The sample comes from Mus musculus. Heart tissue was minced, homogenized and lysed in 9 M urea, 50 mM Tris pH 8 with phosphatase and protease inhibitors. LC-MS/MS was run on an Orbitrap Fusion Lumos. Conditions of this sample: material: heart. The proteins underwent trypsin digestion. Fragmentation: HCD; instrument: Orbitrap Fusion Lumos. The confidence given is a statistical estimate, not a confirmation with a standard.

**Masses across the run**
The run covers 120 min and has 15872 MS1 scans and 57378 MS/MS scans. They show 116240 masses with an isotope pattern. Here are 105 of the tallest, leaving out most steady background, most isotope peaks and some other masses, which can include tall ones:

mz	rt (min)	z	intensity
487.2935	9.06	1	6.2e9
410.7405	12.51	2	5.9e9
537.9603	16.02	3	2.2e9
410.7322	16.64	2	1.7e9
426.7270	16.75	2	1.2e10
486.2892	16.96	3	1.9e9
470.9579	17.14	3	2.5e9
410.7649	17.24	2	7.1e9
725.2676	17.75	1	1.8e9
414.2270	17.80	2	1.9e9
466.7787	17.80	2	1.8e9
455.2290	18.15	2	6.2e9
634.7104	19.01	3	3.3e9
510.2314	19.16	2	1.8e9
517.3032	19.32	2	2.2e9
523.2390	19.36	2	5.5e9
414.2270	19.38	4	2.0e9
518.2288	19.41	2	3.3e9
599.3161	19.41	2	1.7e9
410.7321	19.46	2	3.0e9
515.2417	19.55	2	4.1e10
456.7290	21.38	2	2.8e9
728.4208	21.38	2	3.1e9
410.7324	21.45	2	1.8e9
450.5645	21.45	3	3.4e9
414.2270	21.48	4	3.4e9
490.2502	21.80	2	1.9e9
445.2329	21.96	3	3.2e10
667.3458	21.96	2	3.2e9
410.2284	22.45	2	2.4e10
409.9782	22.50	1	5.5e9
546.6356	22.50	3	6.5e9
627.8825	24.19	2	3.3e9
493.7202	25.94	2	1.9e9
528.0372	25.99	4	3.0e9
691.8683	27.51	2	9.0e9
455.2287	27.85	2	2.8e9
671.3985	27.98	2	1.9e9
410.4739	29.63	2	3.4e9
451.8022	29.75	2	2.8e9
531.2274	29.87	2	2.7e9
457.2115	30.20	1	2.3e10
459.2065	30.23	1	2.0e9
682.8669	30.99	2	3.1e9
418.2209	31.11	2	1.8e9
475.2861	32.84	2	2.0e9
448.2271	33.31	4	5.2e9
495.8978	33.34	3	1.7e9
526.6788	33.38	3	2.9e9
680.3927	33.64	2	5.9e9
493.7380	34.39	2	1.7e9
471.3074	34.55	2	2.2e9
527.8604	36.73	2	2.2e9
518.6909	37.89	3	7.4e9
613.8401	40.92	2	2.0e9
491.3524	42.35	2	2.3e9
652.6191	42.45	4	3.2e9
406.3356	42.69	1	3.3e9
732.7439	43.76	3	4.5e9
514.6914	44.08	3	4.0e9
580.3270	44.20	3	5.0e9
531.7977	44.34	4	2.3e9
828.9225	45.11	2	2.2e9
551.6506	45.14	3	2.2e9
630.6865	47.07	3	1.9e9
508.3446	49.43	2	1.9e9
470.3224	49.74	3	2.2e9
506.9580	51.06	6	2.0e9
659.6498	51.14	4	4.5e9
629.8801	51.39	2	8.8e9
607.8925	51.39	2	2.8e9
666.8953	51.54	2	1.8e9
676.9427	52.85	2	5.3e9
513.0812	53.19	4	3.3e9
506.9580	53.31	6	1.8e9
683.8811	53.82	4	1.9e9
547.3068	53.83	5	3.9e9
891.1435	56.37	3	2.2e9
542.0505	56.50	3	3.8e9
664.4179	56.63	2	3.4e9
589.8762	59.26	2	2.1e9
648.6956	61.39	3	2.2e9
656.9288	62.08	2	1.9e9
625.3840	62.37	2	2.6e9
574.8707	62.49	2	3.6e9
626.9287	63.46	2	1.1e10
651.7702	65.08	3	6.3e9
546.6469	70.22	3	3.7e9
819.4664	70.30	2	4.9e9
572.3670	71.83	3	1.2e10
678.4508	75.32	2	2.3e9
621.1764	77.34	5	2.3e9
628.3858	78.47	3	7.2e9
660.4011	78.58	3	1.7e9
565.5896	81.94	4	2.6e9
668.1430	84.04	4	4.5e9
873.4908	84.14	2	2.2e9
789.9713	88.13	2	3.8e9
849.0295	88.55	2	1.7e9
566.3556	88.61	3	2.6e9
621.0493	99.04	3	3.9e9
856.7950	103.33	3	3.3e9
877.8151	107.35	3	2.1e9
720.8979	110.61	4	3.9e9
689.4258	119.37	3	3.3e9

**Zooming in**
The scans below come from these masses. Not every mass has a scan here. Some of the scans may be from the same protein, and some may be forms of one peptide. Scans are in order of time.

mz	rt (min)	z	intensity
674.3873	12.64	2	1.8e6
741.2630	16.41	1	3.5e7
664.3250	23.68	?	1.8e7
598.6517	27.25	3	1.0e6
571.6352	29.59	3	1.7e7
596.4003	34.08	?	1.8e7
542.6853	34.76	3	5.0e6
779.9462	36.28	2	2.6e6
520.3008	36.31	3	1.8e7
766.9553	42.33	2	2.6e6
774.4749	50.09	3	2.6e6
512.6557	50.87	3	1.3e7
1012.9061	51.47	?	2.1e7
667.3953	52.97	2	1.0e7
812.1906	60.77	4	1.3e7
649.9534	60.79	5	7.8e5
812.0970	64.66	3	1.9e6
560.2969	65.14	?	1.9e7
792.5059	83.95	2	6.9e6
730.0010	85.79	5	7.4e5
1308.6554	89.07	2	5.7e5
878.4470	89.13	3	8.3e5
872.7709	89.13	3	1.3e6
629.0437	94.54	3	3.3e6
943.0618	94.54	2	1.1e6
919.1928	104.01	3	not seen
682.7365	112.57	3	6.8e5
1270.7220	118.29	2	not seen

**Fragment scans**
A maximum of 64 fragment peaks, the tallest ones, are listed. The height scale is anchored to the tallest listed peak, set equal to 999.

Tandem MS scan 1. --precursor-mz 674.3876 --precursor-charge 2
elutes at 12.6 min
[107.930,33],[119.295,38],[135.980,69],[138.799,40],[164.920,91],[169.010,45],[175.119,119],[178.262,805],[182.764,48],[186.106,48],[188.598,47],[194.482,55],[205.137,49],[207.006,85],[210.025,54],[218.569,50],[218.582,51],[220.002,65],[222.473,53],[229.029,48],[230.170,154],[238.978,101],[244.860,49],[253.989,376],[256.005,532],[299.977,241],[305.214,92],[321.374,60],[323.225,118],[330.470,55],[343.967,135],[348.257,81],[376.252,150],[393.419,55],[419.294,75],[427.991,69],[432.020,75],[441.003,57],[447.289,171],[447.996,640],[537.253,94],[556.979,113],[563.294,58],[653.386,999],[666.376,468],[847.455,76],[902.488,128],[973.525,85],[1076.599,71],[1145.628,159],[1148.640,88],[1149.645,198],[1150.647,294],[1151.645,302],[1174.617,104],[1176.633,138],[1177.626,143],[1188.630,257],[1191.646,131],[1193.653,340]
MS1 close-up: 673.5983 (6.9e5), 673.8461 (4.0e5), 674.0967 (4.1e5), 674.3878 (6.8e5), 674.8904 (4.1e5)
Interpretation: unknown

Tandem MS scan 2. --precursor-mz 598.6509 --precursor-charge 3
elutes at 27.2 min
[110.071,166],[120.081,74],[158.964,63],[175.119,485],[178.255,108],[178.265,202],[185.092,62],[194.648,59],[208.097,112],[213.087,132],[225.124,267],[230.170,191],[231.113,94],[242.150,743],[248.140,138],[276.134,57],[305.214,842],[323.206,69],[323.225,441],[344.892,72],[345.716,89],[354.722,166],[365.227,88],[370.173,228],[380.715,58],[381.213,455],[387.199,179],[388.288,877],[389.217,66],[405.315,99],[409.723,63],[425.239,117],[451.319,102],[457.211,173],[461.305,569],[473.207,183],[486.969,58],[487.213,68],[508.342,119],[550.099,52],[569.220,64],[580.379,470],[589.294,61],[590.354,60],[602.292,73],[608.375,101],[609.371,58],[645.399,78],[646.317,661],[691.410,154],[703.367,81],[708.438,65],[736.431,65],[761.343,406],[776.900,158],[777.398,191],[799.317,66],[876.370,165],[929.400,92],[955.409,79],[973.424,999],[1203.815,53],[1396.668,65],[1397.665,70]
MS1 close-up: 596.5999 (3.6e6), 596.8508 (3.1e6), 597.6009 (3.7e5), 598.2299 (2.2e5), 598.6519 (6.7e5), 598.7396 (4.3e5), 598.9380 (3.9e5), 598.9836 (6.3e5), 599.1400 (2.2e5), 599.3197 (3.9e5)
Interpretation: IQFK(tmtpro)PDDGTTPDR
P(correct): 99%
Source protein: Far upstream element-binding protein 1 (Fubp1, A0A0G2JGW9)
Annotation: 175.119: y1; 387.199: y3; 589.294: y5; 646.317: y6; 761.343: y7; 876.370: y8; 973.424: y9; 487.213: y9++; 703.367: y10++; 776.900: y11++; 242.150: b2; 389.217: b3; 370.173: y3-NH3; 955.409: y9-H2O; 225.124: b2-NH3; 708.438: internal-QFK(tmtpro); 120.081: immonium F; 305.214: intact tag; 777.398: y11++ iso1

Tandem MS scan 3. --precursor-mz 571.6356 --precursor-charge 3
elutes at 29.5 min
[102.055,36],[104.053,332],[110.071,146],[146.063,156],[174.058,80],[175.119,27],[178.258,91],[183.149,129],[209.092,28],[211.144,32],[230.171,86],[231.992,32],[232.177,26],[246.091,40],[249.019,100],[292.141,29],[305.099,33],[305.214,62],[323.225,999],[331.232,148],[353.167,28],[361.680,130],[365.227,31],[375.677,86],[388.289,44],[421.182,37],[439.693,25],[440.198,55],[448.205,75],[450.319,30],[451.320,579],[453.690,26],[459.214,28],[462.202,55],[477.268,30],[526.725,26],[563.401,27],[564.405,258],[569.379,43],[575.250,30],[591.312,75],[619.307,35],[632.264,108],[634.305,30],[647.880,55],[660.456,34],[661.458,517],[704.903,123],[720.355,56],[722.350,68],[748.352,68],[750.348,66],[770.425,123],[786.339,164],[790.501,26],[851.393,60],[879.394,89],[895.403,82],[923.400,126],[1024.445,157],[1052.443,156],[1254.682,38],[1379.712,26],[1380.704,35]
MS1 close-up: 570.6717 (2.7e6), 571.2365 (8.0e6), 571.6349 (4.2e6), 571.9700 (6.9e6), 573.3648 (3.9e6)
Interpretation: (ac)-MMNGRPGHEPLK(tmtpro)
P(correct): 99%
Source protein: NADH dehydrogenase [ubiquinone] 1 subunit C2 (Ndufc2, Q9CQ54)
Annotation: 451.320: y1; 564.405: y2; 661.458: y3; 331.232: y3++; 790.501: y4; 647.880: y9++; 704.903: y10++; 770.425: y11++; 174.058: b1; 305.099: b2; 632.264: b5; 786.339: b7; 923.400: b8; 462.202: b8++; 1052.443: b9; 526.725: b9++; 575.250: b10++; 453.690: b8-NH3++; 146.063: a1; 895.403: a8; 1024.445: a9; 183.149: internal-PL-CO; 211.144: internal-PL; 246.091: internal-MN; 292.141: internal-PGH; 421.182: internal-PGHE; 459.214: internal-MNGR; 102.055: immonium E; 104.053: immonium M; 110.071: immonium H; 305.214: intact tag

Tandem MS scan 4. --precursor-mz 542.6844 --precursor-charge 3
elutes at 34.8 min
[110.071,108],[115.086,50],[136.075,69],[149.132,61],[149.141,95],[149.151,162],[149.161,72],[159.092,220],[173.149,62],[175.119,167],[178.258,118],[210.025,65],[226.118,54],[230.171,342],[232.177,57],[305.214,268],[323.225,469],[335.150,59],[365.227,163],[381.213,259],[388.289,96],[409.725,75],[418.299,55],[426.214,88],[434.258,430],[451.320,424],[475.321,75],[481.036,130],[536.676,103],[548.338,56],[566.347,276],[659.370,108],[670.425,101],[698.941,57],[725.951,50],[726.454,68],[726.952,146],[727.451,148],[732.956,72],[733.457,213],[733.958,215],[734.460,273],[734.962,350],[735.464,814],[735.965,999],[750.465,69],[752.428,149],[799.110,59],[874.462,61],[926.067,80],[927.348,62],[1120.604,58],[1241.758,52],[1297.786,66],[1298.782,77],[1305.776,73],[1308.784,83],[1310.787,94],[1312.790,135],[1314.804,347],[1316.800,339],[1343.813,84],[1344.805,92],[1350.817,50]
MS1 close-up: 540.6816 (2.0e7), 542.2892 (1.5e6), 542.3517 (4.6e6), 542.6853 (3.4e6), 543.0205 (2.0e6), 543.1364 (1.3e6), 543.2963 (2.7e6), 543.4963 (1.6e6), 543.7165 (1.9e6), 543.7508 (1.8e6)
Interpretation: unassigned

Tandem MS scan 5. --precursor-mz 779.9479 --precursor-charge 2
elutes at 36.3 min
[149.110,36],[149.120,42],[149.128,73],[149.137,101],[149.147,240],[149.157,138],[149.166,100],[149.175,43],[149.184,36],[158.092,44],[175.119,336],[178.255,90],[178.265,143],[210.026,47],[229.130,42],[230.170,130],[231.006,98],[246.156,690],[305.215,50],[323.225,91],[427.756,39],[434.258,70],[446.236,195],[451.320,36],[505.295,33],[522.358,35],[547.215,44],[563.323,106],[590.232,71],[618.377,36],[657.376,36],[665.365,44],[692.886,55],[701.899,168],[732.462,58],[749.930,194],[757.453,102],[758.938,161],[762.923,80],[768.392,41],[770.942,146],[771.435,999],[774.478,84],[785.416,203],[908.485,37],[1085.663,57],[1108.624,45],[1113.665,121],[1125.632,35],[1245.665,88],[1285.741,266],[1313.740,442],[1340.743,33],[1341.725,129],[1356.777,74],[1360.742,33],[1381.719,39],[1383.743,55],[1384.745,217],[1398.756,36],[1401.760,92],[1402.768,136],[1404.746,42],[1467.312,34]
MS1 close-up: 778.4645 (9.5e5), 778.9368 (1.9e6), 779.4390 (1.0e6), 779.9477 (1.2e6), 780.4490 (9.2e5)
Interpretation: (tmtpro)-EALRPLEAEAR
P(correct): 99%
Source protein: Syncoilin (Sync, Q9EPM5)
Annotation: 175.119: y1; 246.156: y2; 446.236: y4; 785.416: y7; 1125.632: y10; 563.323: y10++; 434.258: b1; 505.295: b2; 618.377: b3; 774.478: b4; 1113.665: b7; 1313.740: b9; 657.376: b9++; 692.886: b10++; 158.092: y1-NH3; 229.130: y2-NH3; 768.392: y7-NH3; 757.453: b4-NH3; 427.756: b5-NH3++; 1085.663: a7; 1285.741: a9; 770.942: precursor-H2O++; 771.435: precursor-NH3++; 305.215: intact tag

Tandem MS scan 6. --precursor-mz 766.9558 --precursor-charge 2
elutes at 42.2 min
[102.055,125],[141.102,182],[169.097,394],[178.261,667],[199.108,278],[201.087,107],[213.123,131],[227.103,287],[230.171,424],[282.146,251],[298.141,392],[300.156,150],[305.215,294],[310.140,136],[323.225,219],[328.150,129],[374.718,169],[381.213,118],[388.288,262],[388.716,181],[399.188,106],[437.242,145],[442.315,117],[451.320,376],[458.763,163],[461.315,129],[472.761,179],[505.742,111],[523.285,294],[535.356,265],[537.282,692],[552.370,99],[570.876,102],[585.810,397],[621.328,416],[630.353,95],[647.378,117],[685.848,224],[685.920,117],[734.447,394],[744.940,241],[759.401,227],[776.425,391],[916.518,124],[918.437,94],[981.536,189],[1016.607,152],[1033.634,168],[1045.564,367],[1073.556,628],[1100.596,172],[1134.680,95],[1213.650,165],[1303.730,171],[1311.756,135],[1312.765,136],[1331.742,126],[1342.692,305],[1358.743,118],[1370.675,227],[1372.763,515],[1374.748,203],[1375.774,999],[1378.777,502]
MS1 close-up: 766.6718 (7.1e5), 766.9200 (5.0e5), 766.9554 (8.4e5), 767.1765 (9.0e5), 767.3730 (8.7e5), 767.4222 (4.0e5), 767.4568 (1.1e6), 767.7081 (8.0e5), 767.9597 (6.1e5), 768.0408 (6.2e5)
Interpretation: (ac)-AVSVTPIRDTK(tmtpro)
P(correct): 90%
Source protein: Muscleblind-like protein 1 (Mbnl1, Q9JKP5)
Annotation: 451.320: y1; 552.370: y2; 1033.634: y6; 1134.680: y7; 213.123: b2; 300.156: b3; 981.536: b9; 1016.607: y6-NH3; 282.146: b3-H2O; 381.213: b4-H2O; 305.215: intact tag

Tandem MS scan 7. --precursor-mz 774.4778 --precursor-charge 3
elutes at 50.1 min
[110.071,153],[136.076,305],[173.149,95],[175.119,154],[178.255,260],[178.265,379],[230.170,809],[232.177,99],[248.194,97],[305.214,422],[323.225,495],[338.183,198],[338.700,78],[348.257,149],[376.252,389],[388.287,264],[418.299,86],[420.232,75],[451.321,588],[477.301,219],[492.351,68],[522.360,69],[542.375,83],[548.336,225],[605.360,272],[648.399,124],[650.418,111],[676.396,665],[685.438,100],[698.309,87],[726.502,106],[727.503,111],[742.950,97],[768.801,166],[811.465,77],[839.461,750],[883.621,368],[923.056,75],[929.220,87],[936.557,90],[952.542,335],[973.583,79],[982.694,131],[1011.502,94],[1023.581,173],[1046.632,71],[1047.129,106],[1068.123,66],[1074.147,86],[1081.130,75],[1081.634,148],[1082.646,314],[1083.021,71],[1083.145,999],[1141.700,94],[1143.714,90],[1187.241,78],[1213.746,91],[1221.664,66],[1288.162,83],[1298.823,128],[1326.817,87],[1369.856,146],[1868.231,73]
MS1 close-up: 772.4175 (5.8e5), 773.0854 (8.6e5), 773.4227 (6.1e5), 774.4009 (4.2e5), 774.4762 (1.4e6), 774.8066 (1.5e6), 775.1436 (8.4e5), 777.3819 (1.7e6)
Interpretation: (tmtpro)-ATAGAYIASQTVK(tmtpro)K(tmtpro)
P(correct): 90%
Source protein: Proteasome subunit beta type-5 (Psmb5, O55234)
Annotation: 451.321: y1; 883.621: y2; 982.694: y3; 542.375: y4++; 1298.823: y6; 1369.856: y7; 685.438: y7++; 923.056: y12++; 973.583: y13++; 376.252: b1; 477.301: b2; 548.336: b3; 605.360: b4; 676.396: b5; 839.461: b6; 952.542: b7; 1023.581: b8; 348.257: a1; 648.399: a5; 811.465: a6; 768.801: precursor-NH3+++; 136.076: immonium Y; 305.214: intact tag

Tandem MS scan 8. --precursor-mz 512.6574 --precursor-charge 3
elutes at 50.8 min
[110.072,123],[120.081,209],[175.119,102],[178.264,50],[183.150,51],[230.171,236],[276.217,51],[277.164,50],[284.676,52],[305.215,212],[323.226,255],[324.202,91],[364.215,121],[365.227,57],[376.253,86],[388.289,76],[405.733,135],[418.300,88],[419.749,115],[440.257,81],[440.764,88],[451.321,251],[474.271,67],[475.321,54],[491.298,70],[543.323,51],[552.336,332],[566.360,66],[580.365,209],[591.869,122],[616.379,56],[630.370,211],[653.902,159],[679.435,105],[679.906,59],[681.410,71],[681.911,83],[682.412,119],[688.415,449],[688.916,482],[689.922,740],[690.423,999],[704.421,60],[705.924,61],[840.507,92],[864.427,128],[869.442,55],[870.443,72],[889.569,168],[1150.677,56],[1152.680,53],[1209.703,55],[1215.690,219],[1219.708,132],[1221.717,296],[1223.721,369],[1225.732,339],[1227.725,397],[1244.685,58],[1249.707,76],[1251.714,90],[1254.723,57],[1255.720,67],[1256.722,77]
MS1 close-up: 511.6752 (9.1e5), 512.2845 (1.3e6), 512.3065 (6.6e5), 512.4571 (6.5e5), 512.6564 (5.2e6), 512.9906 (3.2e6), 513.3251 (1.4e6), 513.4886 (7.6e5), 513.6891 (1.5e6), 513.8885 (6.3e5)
Interpretation: (tmtpro)-WRPLVEK(tmtpro)
P(correct): 90%
Source protein: Ubiquinol-cytochrome c reductase complex assembly factor 1 (Uqcc1, Q9CWU6)
Annotation: 451.321: y1; 580.365: y2; 679.435: y3; 889.569: y5; 491.298: b1; 324.202: b2++; 543.323: b6++; 630.370: b2-NH3; 364.215: b3-NH3++; 840.507: b4-NH3; 305.215: intact tag

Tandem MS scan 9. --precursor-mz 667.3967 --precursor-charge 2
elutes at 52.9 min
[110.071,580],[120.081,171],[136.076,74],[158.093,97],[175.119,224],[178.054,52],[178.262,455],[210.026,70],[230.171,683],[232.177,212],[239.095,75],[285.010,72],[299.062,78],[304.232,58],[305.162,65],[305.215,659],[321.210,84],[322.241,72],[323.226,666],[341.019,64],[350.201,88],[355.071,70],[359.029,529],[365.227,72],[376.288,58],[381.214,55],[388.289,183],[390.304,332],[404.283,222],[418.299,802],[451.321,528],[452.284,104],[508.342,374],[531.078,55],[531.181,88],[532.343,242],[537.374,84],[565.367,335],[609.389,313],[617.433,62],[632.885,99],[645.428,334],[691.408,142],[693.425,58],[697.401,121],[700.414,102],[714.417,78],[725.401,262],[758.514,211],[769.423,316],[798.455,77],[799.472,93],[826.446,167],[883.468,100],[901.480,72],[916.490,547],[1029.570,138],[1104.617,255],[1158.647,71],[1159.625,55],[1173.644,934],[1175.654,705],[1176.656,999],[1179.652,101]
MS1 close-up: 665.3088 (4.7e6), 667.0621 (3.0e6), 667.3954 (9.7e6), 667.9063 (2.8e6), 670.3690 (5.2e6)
Interpretation: unknown

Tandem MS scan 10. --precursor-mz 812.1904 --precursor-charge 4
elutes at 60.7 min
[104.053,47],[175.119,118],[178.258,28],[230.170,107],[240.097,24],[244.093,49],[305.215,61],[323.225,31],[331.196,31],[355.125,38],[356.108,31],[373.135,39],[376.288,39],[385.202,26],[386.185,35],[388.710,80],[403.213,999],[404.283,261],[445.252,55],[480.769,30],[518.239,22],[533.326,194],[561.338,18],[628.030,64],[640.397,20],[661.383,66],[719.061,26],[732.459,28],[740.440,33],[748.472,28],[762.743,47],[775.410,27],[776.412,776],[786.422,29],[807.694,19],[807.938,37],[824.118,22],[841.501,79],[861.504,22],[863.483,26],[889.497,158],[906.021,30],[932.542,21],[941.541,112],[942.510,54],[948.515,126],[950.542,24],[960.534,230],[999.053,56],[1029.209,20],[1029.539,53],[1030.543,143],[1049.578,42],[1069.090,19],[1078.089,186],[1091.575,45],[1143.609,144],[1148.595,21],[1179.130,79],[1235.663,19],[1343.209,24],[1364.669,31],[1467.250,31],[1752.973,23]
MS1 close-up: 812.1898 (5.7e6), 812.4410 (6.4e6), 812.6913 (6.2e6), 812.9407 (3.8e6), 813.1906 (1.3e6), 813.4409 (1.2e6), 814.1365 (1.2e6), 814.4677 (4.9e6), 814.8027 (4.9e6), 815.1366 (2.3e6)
Interpretation: (tmtpro)-VEQDLAMGTDAEGEK(tmtpro)IK(tmtpro)DPMR
P(correct): 99%
Source protein: Syntaxin-binding protein 1 (Stxbp1, O08599)
Annotation: 175.119: y1; 403.213: y3; 518.239: y4; 950.542: y5; 748.472: y7++; 841.501: y9++; 561.338: y9+++; 906.021: y10++; 941.541: y11++; 628.030: y11+++; 999.053: y12++; 1049.578: y13++; 1078.089: y14++; 719.061: y14+++; 1143.609: y15++; 762.743: y15+++; 1179.130: y16++; 786.422: y16+++; 1235.663: y17++; 824.118: y17+++; 404.283: b1; 533.326: b2; 661.383: b3; 776.412: b4; 889.497: b5; 960.534: b6; 1091.575: b7; 1148.595: b8; 1364.669: b10; 948.515: b18+++; 385.202: y3-H2O; 386.185: y3-NH3; 1069.090: y14-H2O++; 376.288: a1; 861.504: a5; 932.542: a6; 807.694: precursor-H2O++++; 807.938: precursor-NH3++++; 244.093: internal-QD; 355.125: internal-EQD-H2O; 373.135: internal-EQD; 732.459: internal-GEK(tmtpro)I; 104.053: immonium M; 305.215: intact tag

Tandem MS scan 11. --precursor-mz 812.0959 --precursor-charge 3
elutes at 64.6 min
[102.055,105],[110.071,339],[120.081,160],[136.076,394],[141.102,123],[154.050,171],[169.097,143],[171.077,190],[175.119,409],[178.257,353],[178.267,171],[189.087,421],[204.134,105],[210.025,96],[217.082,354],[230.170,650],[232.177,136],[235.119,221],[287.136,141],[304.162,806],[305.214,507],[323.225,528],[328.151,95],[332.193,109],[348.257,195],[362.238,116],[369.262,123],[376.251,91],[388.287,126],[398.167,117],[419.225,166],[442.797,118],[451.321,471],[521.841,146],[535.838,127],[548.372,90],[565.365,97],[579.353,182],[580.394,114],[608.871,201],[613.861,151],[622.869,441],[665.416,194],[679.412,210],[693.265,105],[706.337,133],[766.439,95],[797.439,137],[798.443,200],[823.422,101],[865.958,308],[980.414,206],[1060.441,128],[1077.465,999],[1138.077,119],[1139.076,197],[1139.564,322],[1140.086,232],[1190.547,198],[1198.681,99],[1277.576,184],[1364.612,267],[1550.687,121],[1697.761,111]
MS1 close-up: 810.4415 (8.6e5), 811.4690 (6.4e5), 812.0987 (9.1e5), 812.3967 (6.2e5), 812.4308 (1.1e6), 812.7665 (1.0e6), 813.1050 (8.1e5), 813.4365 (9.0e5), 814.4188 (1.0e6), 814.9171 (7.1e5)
Interpretation: (tmtpro)-K(tmtpro)FWSSLPSTVC(cam)NDER
P(correct): 99%
Source protein: Glypican-4 (Gpc4, P51655)
Annotation: 175.119: y1; 304.162: y2; 693.265: y5; 980.414: y8; 1077.465: y9; 1190.547: y10; 1277.576: y11; 1364.612: y12; 1550.687: y13; 1697.761: y14; 369.262: b1++; 442.797: b2++; 535.838: b3++; 579.353: b4++; 622.869: b5++; 679.412: b6++; 287.136: y2-NH3; 1060.441: y9-NH3; 613.861: b5-H2O++; 102.055: immonium E; 120.081: immonium F; 305.214: intact tag

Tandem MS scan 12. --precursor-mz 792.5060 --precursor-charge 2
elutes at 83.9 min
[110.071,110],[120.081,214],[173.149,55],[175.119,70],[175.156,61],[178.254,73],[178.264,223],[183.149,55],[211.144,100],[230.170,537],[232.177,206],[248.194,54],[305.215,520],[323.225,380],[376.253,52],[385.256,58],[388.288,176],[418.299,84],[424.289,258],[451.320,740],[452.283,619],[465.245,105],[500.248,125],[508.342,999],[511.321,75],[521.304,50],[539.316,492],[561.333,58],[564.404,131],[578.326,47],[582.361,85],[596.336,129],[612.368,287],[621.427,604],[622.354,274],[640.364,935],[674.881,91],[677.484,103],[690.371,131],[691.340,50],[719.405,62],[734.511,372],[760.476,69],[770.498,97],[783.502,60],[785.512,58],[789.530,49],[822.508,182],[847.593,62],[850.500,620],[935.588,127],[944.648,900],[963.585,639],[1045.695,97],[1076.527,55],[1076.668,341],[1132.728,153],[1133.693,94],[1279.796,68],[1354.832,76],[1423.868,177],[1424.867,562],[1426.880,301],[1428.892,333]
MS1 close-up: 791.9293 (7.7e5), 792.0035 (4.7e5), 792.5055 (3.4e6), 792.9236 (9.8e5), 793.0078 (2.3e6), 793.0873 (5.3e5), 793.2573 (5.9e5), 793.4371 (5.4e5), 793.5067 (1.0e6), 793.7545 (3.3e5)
Interpretation: (tmtpro)-FSTPLGILK(tmtpro)
P(correct): 55%
Other candidates: (tmtpro)-FSPTLGILK(tmtpro) - 20%; other - 25%
Two adjacent residues could be the other way round.
Annotation (best match): 451.320: y1; 564.404: y2; 677.484: y3; 734.511: y4; 847.593: y5; 944.648: y6; 1045.695: y7; 1132.728: y8; 452.283: b1; 539.316: b2; 640.364: b3; 850.500: b5; 1133.693: b8; 521.304: b2-H2O; 622.354: b3-H2O; 719.405: b4-H2O; 424.289: a1; 511.321: a2; 612.368: a3; 822.508: a5; 783.502: precursor-H2O++; 183.149: internal-PL-CO; 211.144: internal-PL; 120.081: immonium F; 305.215: intact tag

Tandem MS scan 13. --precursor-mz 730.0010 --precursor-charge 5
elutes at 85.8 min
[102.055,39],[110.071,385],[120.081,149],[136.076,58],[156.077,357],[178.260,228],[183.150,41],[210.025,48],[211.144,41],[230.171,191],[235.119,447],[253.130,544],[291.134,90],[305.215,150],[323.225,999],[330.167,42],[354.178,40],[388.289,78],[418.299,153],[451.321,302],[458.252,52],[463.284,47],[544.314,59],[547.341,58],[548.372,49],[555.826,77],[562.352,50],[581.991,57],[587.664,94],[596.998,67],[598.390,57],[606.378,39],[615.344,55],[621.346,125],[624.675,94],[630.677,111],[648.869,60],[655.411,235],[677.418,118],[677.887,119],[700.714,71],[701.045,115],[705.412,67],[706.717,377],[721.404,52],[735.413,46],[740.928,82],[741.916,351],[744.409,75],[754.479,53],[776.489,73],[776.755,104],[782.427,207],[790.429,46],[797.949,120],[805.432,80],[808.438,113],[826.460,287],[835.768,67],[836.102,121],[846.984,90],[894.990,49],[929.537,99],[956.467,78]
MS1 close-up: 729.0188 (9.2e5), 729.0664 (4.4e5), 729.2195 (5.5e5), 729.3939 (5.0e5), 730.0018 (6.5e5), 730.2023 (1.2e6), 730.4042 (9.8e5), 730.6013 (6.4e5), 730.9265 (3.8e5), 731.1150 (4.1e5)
Interpretation: no peptide assigned

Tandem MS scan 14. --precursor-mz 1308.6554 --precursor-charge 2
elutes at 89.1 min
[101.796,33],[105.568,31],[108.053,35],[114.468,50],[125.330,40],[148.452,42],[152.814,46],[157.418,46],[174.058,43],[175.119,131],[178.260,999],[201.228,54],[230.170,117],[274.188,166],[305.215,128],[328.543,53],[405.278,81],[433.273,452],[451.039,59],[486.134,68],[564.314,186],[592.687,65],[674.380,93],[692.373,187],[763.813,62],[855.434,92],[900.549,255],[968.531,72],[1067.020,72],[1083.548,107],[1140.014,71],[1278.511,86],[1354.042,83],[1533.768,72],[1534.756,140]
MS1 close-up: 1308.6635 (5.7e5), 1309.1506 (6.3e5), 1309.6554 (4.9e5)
Interpretation: (tmtpro)-QMQYLDSMNGEDLLLTGEVR
P(correct): 99%
Source protein: Ubiquinol-cytochrome c reductase complex assembly factor 1 (Uqcc1, Q9CWU6)
Annotation: 175.119: y1; 274.188: y2; 674.380: y6; 900.549: y8; 1533.768: y14; 433.273: b1; 564.314: b2; 692.373: b3; 855.434: b4; 968.531: b5; 1083.548: b6; 405.278: a1; 305.215: intact tag

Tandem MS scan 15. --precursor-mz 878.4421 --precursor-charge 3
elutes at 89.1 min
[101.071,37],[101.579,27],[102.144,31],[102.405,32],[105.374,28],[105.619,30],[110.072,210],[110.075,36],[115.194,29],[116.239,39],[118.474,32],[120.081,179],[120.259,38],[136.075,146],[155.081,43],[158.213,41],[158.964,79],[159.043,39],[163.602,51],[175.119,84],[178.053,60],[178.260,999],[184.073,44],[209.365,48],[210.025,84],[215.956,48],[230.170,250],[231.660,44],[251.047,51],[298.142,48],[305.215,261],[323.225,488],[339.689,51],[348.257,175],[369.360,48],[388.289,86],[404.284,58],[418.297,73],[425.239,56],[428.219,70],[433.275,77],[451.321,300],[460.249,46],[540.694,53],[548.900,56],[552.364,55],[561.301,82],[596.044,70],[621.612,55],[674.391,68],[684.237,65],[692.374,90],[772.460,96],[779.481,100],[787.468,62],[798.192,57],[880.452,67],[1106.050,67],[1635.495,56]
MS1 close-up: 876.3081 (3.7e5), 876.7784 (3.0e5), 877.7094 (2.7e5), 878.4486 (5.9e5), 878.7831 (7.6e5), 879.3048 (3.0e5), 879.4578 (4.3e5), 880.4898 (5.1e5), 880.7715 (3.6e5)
Interpretation: (tmtpro)-QMQYLDSM(ox)NGEDLLLTGEVR as its M+1 isotope
P(correct): 80%
Other candidates: (tmtpro)-QMQYLDSM(ox)N(deam)GEDLLLTGEVR - 5%; other - 15%
Either deamidation, or the instrument picked a heavier isotope.
Source protein: Ubiquinol-cytochrome c reductase complex assembly factor 1 (Uqcc1, Q9CWU6)
Annotation (best match): 175.119: y1; 460.249: y4; 561.301: y5; 674.391: y6; 787.468: y7; 433.275: b1; 692.374: b3; 101.071: immonium Q; 136.075: immonium Y; 305.215: intact tag

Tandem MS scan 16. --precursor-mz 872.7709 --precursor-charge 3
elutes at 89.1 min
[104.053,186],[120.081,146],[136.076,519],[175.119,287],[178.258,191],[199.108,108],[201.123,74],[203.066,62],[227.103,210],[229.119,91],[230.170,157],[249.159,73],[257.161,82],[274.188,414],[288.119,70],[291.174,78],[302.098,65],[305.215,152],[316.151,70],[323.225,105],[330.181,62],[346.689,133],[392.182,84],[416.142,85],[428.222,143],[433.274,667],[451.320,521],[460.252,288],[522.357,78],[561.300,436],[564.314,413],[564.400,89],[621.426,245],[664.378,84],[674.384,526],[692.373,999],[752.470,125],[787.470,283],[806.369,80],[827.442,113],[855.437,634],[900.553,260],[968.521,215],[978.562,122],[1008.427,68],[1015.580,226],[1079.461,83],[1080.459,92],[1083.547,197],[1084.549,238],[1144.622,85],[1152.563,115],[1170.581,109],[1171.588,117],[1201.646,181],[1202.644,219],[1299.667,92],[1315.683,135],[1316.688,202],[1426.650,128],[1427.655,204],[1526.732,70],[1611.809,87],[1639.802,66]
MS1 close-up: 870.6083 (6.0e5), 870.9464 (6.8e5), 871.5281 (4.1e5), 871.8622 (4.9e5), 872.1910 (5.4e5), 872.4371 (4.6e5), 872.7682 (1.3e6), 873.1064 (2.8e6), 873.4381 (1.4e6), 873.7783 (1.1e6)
The same neutral mass as scan 14, in a different charge state and at about the same time. Shared peaks include scan 14's b3, b4, b5, b6, y1, y2, y6 and y8.
Interpretation: (tmtpro)-QMQYLDSMNGEDLLLTGEVR
P(correct): 99%
Source protein: Ubiquinol-cytochrome c reductase complex assembly factor 1 (Uqcc1, Q9CWU6)
Annotation: 175.119: y1; 274.188: y2; 460.252: y4; 561.300: y5; 674.384: y6; 787.470: y7; 900.553: y8; 1015.580: y9; 1144.622: y10; 1201.646: y11; 1315.683: y12; 433.274: b1; 564.314: b2; 692.373: b3; 855.437: b4; 968.521: b5; 1083.547: b6; 1170.581: b7; 257.161: y2-NH3; 1152.563: b7-H2O; 664.378: a3; 827.442: a4; 201.123: internal-LD-CO; 203.066: internal-DS; 229.119: internal-LD; 288.119: internal-TGE; 302.098: internal-GED; 316.151: internal-LDS; 392.182: internal-YLD; 416.142: internal-NGED; 104.053: immonium M; 136.076: immonium Y; 305.215: intact tag; 1084.549: b6 iso1; 1171.588: b7 iso1; 1202.644: y11 iso1; 1316.688: y12 iso1

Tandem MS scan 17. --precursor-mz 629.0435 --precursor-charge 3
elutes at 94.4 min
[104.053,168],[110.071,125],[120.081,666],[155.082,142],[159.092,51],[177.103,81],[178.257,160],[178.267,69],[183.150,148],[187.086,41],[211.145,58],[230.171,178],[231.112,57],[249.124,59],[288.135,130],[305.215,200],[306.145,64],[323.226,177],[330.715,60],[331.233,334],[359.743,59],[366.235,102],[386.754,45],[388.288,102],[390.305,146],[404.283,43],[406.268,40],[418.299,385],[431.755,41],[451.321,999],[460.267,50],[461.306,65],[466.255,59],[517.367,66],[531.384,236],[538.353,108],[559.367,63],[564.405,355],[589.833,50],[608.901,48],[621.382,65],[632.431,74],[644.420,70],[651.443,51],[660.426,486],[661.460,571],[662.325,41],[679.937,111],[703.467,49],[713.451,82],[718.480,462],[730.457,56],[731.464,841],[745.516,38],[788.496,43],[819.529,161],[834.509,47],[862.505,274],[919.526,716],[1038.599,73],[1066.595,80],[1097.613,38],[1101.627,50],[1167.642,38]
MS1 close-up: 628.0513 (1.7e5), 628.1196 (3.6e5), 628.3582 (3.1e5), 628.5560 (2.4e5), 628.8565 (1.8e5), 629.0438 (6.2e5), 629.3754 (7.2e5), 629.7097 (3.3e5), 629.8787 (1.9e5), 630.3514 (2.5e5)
Interpretation: (tmtpro)-IIEAMGFTGPLK(tmtpro)
P(correct): 99%
Source protein: Ubiquinol-cytochrome c reductase complex assembly factor 1 (Uqcc1, Q9CWU6)
Annotation: 451.321: y1; 564.405: y2; 661.460: y3; 331.233: y3++; 718.480: y4; 359.743: y4++; 819.529: y5; 418.299: b1; 531.384: b2; 660.426: b3; 731.464: b4; 862.505: b5; 919.526: b6; 1066.595: b7; 1167.642: b8; 713.451: b4-H2O; 390.305: a1; 632.431: a3; 703.467: a4; 834.509: a5; 1038.599: a7; 155.082: internal-GP; 183.150: internal-PL-CO; 211.145: internal-PL; 231.112: internal-FT-H2O; 249.124: internal-FT; 288.135: internal-GFT-H2O; 306.145: internal-GFT; 104.053: immonium M; 120.081: immonium F; 305.215: intact tag

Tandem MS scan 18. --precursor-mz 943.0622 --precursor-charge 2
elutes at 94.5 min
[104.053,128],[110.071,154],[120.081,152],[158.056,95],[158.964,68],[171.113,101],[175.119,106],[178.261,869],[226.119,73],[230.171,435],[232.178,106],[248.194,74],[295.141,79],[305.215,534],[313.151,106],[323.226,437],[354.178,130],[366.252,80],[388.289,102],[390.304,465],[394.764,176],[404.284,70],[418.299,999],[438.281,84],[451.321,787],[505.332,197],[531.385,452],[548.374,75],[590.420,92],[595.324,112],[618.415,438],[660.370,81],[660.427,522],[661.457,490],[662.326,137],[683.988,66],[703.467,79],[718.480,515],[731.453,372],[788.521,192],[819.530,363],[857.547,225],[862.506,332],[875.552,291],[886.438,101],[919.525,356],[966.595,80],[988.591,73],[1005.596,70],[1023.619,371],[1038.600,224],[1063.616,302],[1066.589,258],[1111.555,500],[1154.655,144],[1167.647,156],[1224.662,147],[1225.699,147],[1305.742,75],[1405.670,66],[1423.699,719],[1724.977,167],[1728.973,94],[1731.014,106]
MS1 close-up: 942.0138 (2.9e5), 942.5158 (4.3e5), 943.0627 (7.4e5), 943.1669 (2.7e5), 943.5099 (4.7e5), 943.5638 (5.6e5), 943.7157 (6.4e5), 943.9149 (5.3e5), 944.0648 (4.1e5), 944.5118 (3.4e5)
Same neutral mass as scan 17, at another charge and at about the same time. Shared peaks include scan 17's b5, b6, b7, b8, y1, y3, y4 and y5.
Interpretation: (tmtpro)-IIEAMGFTGPLK(tmtpro)
P(correct): 99%
Source protein: Ubiquinol-cytochrome c reductase complex assembly factor 1 (Uqcc1, Q9CWU6)
Annotation: 451.321: y1; 661.457: y3; 718.480: y4; 819.530: y5; 966.595: y6; 1023.619: y7; 1154.655: y8; 1225.699: y9; 418.299: b1; 531.385: b2; 660.427: b3; 731.453: b4; 862.506: b5; 919.525: b6; 1066.589: b7; 1167.647: b8; 1224.662: b9; 1005.596: y7-H2O; 390.304: a1; 703.467: a4; 1038.600: a7; 104.053: immonium M; 120.081: immonium F; 305.215: intact tag
Probable co-eluting peptide: (tmtpro)-SLLLGSMGLEVPSQPQQYYVASR [z=3] - 175.119: y1; 505.332: b2; 595.324: y5; 618.415: b3; 788.521: b5; 875.552: b6; 886.438: y7; 1063.616: b8; 1111.555: y9; 1305.742: b10; 1423.699: y12

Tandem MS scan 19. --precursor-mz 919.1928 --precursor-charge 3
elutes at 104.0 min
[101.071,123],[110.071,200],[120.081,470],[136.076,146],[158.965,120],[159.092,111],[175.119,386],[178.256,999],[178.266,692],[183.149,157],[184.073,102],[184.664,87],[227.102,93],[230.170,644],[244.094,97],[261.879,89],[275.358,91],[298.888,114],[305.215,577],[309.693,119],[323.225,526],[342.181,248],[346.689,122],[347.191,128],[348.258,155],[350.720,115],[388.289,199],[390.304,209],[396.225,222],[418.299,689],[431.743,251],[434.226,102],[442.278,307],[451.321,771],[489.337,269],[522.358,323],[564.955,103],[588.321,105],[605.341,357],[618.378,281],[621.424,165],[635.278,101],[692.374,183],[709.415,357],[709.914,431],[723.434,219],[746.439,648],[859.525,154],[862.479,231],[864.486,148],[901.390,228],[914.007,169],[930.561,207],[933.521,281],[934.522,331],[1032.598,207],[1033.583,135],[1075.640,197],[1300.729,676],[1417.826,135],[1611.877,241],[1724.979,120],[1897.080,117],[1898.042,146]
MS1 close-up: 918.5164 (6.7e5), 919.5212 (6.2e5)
Interpretation: (tmtpro)-LAEQIATLC(cam)ATLK(tmtpro)EYPAVR
P(correct): 99%
Source protein: Syntaxin-binding protein 1 (Stxbp1, O08599)
Annotation: 175.119: y1; 442.278: y4; 605.341: y5; 1611.877: y11; 1724.979: y12; 1897.080: y14; 418.299: b1; 489.337: b2; 618.378: b3; 746.439: b4; 859.525: b5; 930.561: b6; 588.321: y5-NH3; 390.304: a1; 101.071: immonium Q; 136.076: immonium Y; 305.215: intact tag

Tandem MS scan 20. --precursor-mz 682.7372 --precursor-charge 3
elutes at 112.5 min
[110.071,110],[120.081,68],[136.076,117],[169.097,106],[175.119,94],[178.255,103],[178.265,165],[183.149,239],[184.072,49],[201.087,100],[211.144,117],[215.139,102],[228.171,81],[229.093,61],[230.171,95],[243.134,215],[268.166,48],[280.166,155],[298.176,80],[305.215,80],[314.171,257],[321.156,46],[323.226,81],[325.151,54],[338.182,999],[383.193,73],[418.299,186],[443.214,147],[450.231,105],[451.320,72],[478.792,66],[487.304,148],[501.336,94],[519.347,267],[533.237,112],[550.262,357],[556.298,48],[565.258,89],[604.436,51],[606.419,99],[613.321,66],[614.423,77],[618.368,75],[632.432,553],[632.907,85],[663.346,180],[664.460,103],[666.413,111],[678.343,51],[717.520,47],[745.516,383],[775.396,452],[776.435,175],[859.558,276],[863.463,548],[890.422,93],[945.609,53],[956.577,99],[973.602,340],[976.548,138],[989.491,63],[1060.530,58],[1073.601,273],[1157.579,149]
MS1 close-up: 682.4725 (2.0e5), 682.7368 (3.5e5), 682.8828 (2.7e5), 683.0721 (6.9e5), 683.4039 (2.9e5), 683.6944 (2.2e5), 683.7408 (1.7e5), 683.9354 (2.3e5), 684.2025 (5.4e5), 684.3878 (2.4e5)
Interpretation: (tmtpro)-LTLLNNPLSIIPDYR
P(correct): 99%
Source protein: Nischarin (Nisch, Q80TM9)
Annotation: 175.119: y1; 338.182: y2; 550.262: y4; 663.346: y5; 776.435: y6; 863.463: y7; 976.548: y8; 1073.601: y9; 418.299: b1; 519.347: b2; 632.432: b3; 745.516: b4; 859.558: b5; 973.602: b6; 321.156: y2-NH3; 533.237: y4-NH3; 501.336: b2-H2O; 614.423: b3-H2O; 956.577: b6-NH3; 604.436: a3; 717.520: a4; 945.609: a6; 183.149: internal-PL-CO; 211.144: internal-PL; 215.139: internal-TL; 229.093: internal-NN; 280.166: internal-PLS-H2O; 298.176: internal-PLS; 136.076: immonium Y; 305.215: intact tag

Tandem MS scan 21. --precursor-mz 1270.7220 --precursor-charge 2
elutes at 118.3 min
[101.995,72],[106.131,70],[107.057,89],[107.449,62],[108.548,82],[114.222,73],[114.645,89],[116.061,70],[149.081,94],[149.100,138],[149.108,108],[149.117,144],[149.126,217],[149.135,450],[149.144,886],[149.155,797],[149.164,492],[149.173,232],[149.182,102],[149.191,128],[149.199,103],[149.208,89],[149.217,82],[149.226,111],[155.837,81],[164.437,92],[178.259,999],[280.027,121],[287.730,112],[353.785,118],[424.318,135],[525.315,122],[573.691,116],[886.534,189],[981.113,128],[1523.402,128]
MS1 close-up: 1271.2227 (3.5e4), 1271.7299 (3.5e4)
Interpretation: no peptide assigned

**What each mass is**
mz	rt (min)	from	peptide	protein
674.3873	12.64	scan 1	unknown	-
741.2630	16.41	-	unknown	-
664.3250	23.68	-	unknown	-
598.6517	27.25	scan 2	IQFK(tmtpro)PDDGTTPDR	Fubp1
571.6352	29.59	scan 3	(ac)-MMNGRPGHEPLK(tmtpro)	Ndufc2
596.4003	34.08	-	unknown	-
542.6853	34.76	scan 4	unknown	-
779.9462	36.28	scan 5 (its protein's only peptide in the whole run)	(tmtpro)-EALRPLEAEAR	Sync (rests on one peptide)
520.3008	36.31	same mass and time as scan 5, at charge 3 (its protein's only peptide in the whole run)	(tmtpro)-EALRPLEAEAR	Sync (rests on one peptide)
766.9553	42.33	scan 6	(ac)-AVSVTPIRDTK(tmtpro)	Mbnl1
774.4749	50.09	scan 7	(tmtpro)-ATAGAYIASQTVK(tmtpro)K(tmtpro)	Psmb5
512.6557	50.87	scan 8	(tmtpro)-WRPLVEK(tmtpro)	Uqcc1
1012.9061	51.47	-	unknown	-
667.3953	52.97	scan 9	unknown	-
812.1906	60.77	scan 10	(tmtpro)-VEQDLAMGTDAEGEK(tmtpro)IK(tmtpro)DPMR	Stxbp1
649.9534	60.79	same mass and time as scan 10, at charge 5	(tmtpro)-VEQDLAMGTDAEGEK(tmtpro)IK(tmtpro)DPMR	Stxbp1
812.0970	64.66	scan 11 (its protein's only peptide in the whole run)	(tmtpro)-K(tmtpro)FWSSLPSTVC(cam)NDER	Gpc4 (rests on one peptide)
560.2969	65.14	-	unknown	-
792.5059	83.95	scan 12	(tmtpro)-FSTPLGILK(tmtpro) (uncertain)	-
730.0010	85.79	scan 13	unknown	-
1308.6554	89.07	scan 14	(tmtpro)-QMQYLDSMNGEDLLLTGEVR	Uqcc1
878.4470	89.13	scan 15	(tmtpro)-QMQYLDSM(ox)NGEDLLLTGEVR as its M+1 isotope (uncertain)	Uqcc1
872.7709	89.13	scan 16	(tmtpro)-QMQYLDSMNGEDLLLTGEVR	Uqcc1
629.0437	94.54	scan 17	(tmtpro)-IIEAMGFTGPLK(tmtpro)	Uqcc1
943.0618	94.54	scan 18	(tmtpro)-IIEAMGFTGPLK(tmtpro)	Uqcc1
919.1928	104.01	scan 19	(tmtpro)-LAEQIATLC(cam)ATLK(tmtpro)EYPAVR	Stxbp1
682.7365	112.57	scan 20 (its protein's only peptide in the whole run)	(tmtpro)-LTLLNNPLSIIPDYR	Nisch (rests on one peptide)
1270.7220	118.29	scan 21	unknown	-

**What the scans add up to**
- Scans 8, 14, 15, 16, 17 and 18: 3 peptides of Ubiquinol-cytochrome c reductase complex assembly factor 1 (Uqcc1, Q9CWU6). These scans cover residues 92-103 and 251-277 of its 295 residues.
- Scans 10 and 19: 2 peptides of Syntaxin-binding protein 1 (Stxbp1, O08599). These scans cover residues 172-190 and 368-388 of its 594 residues.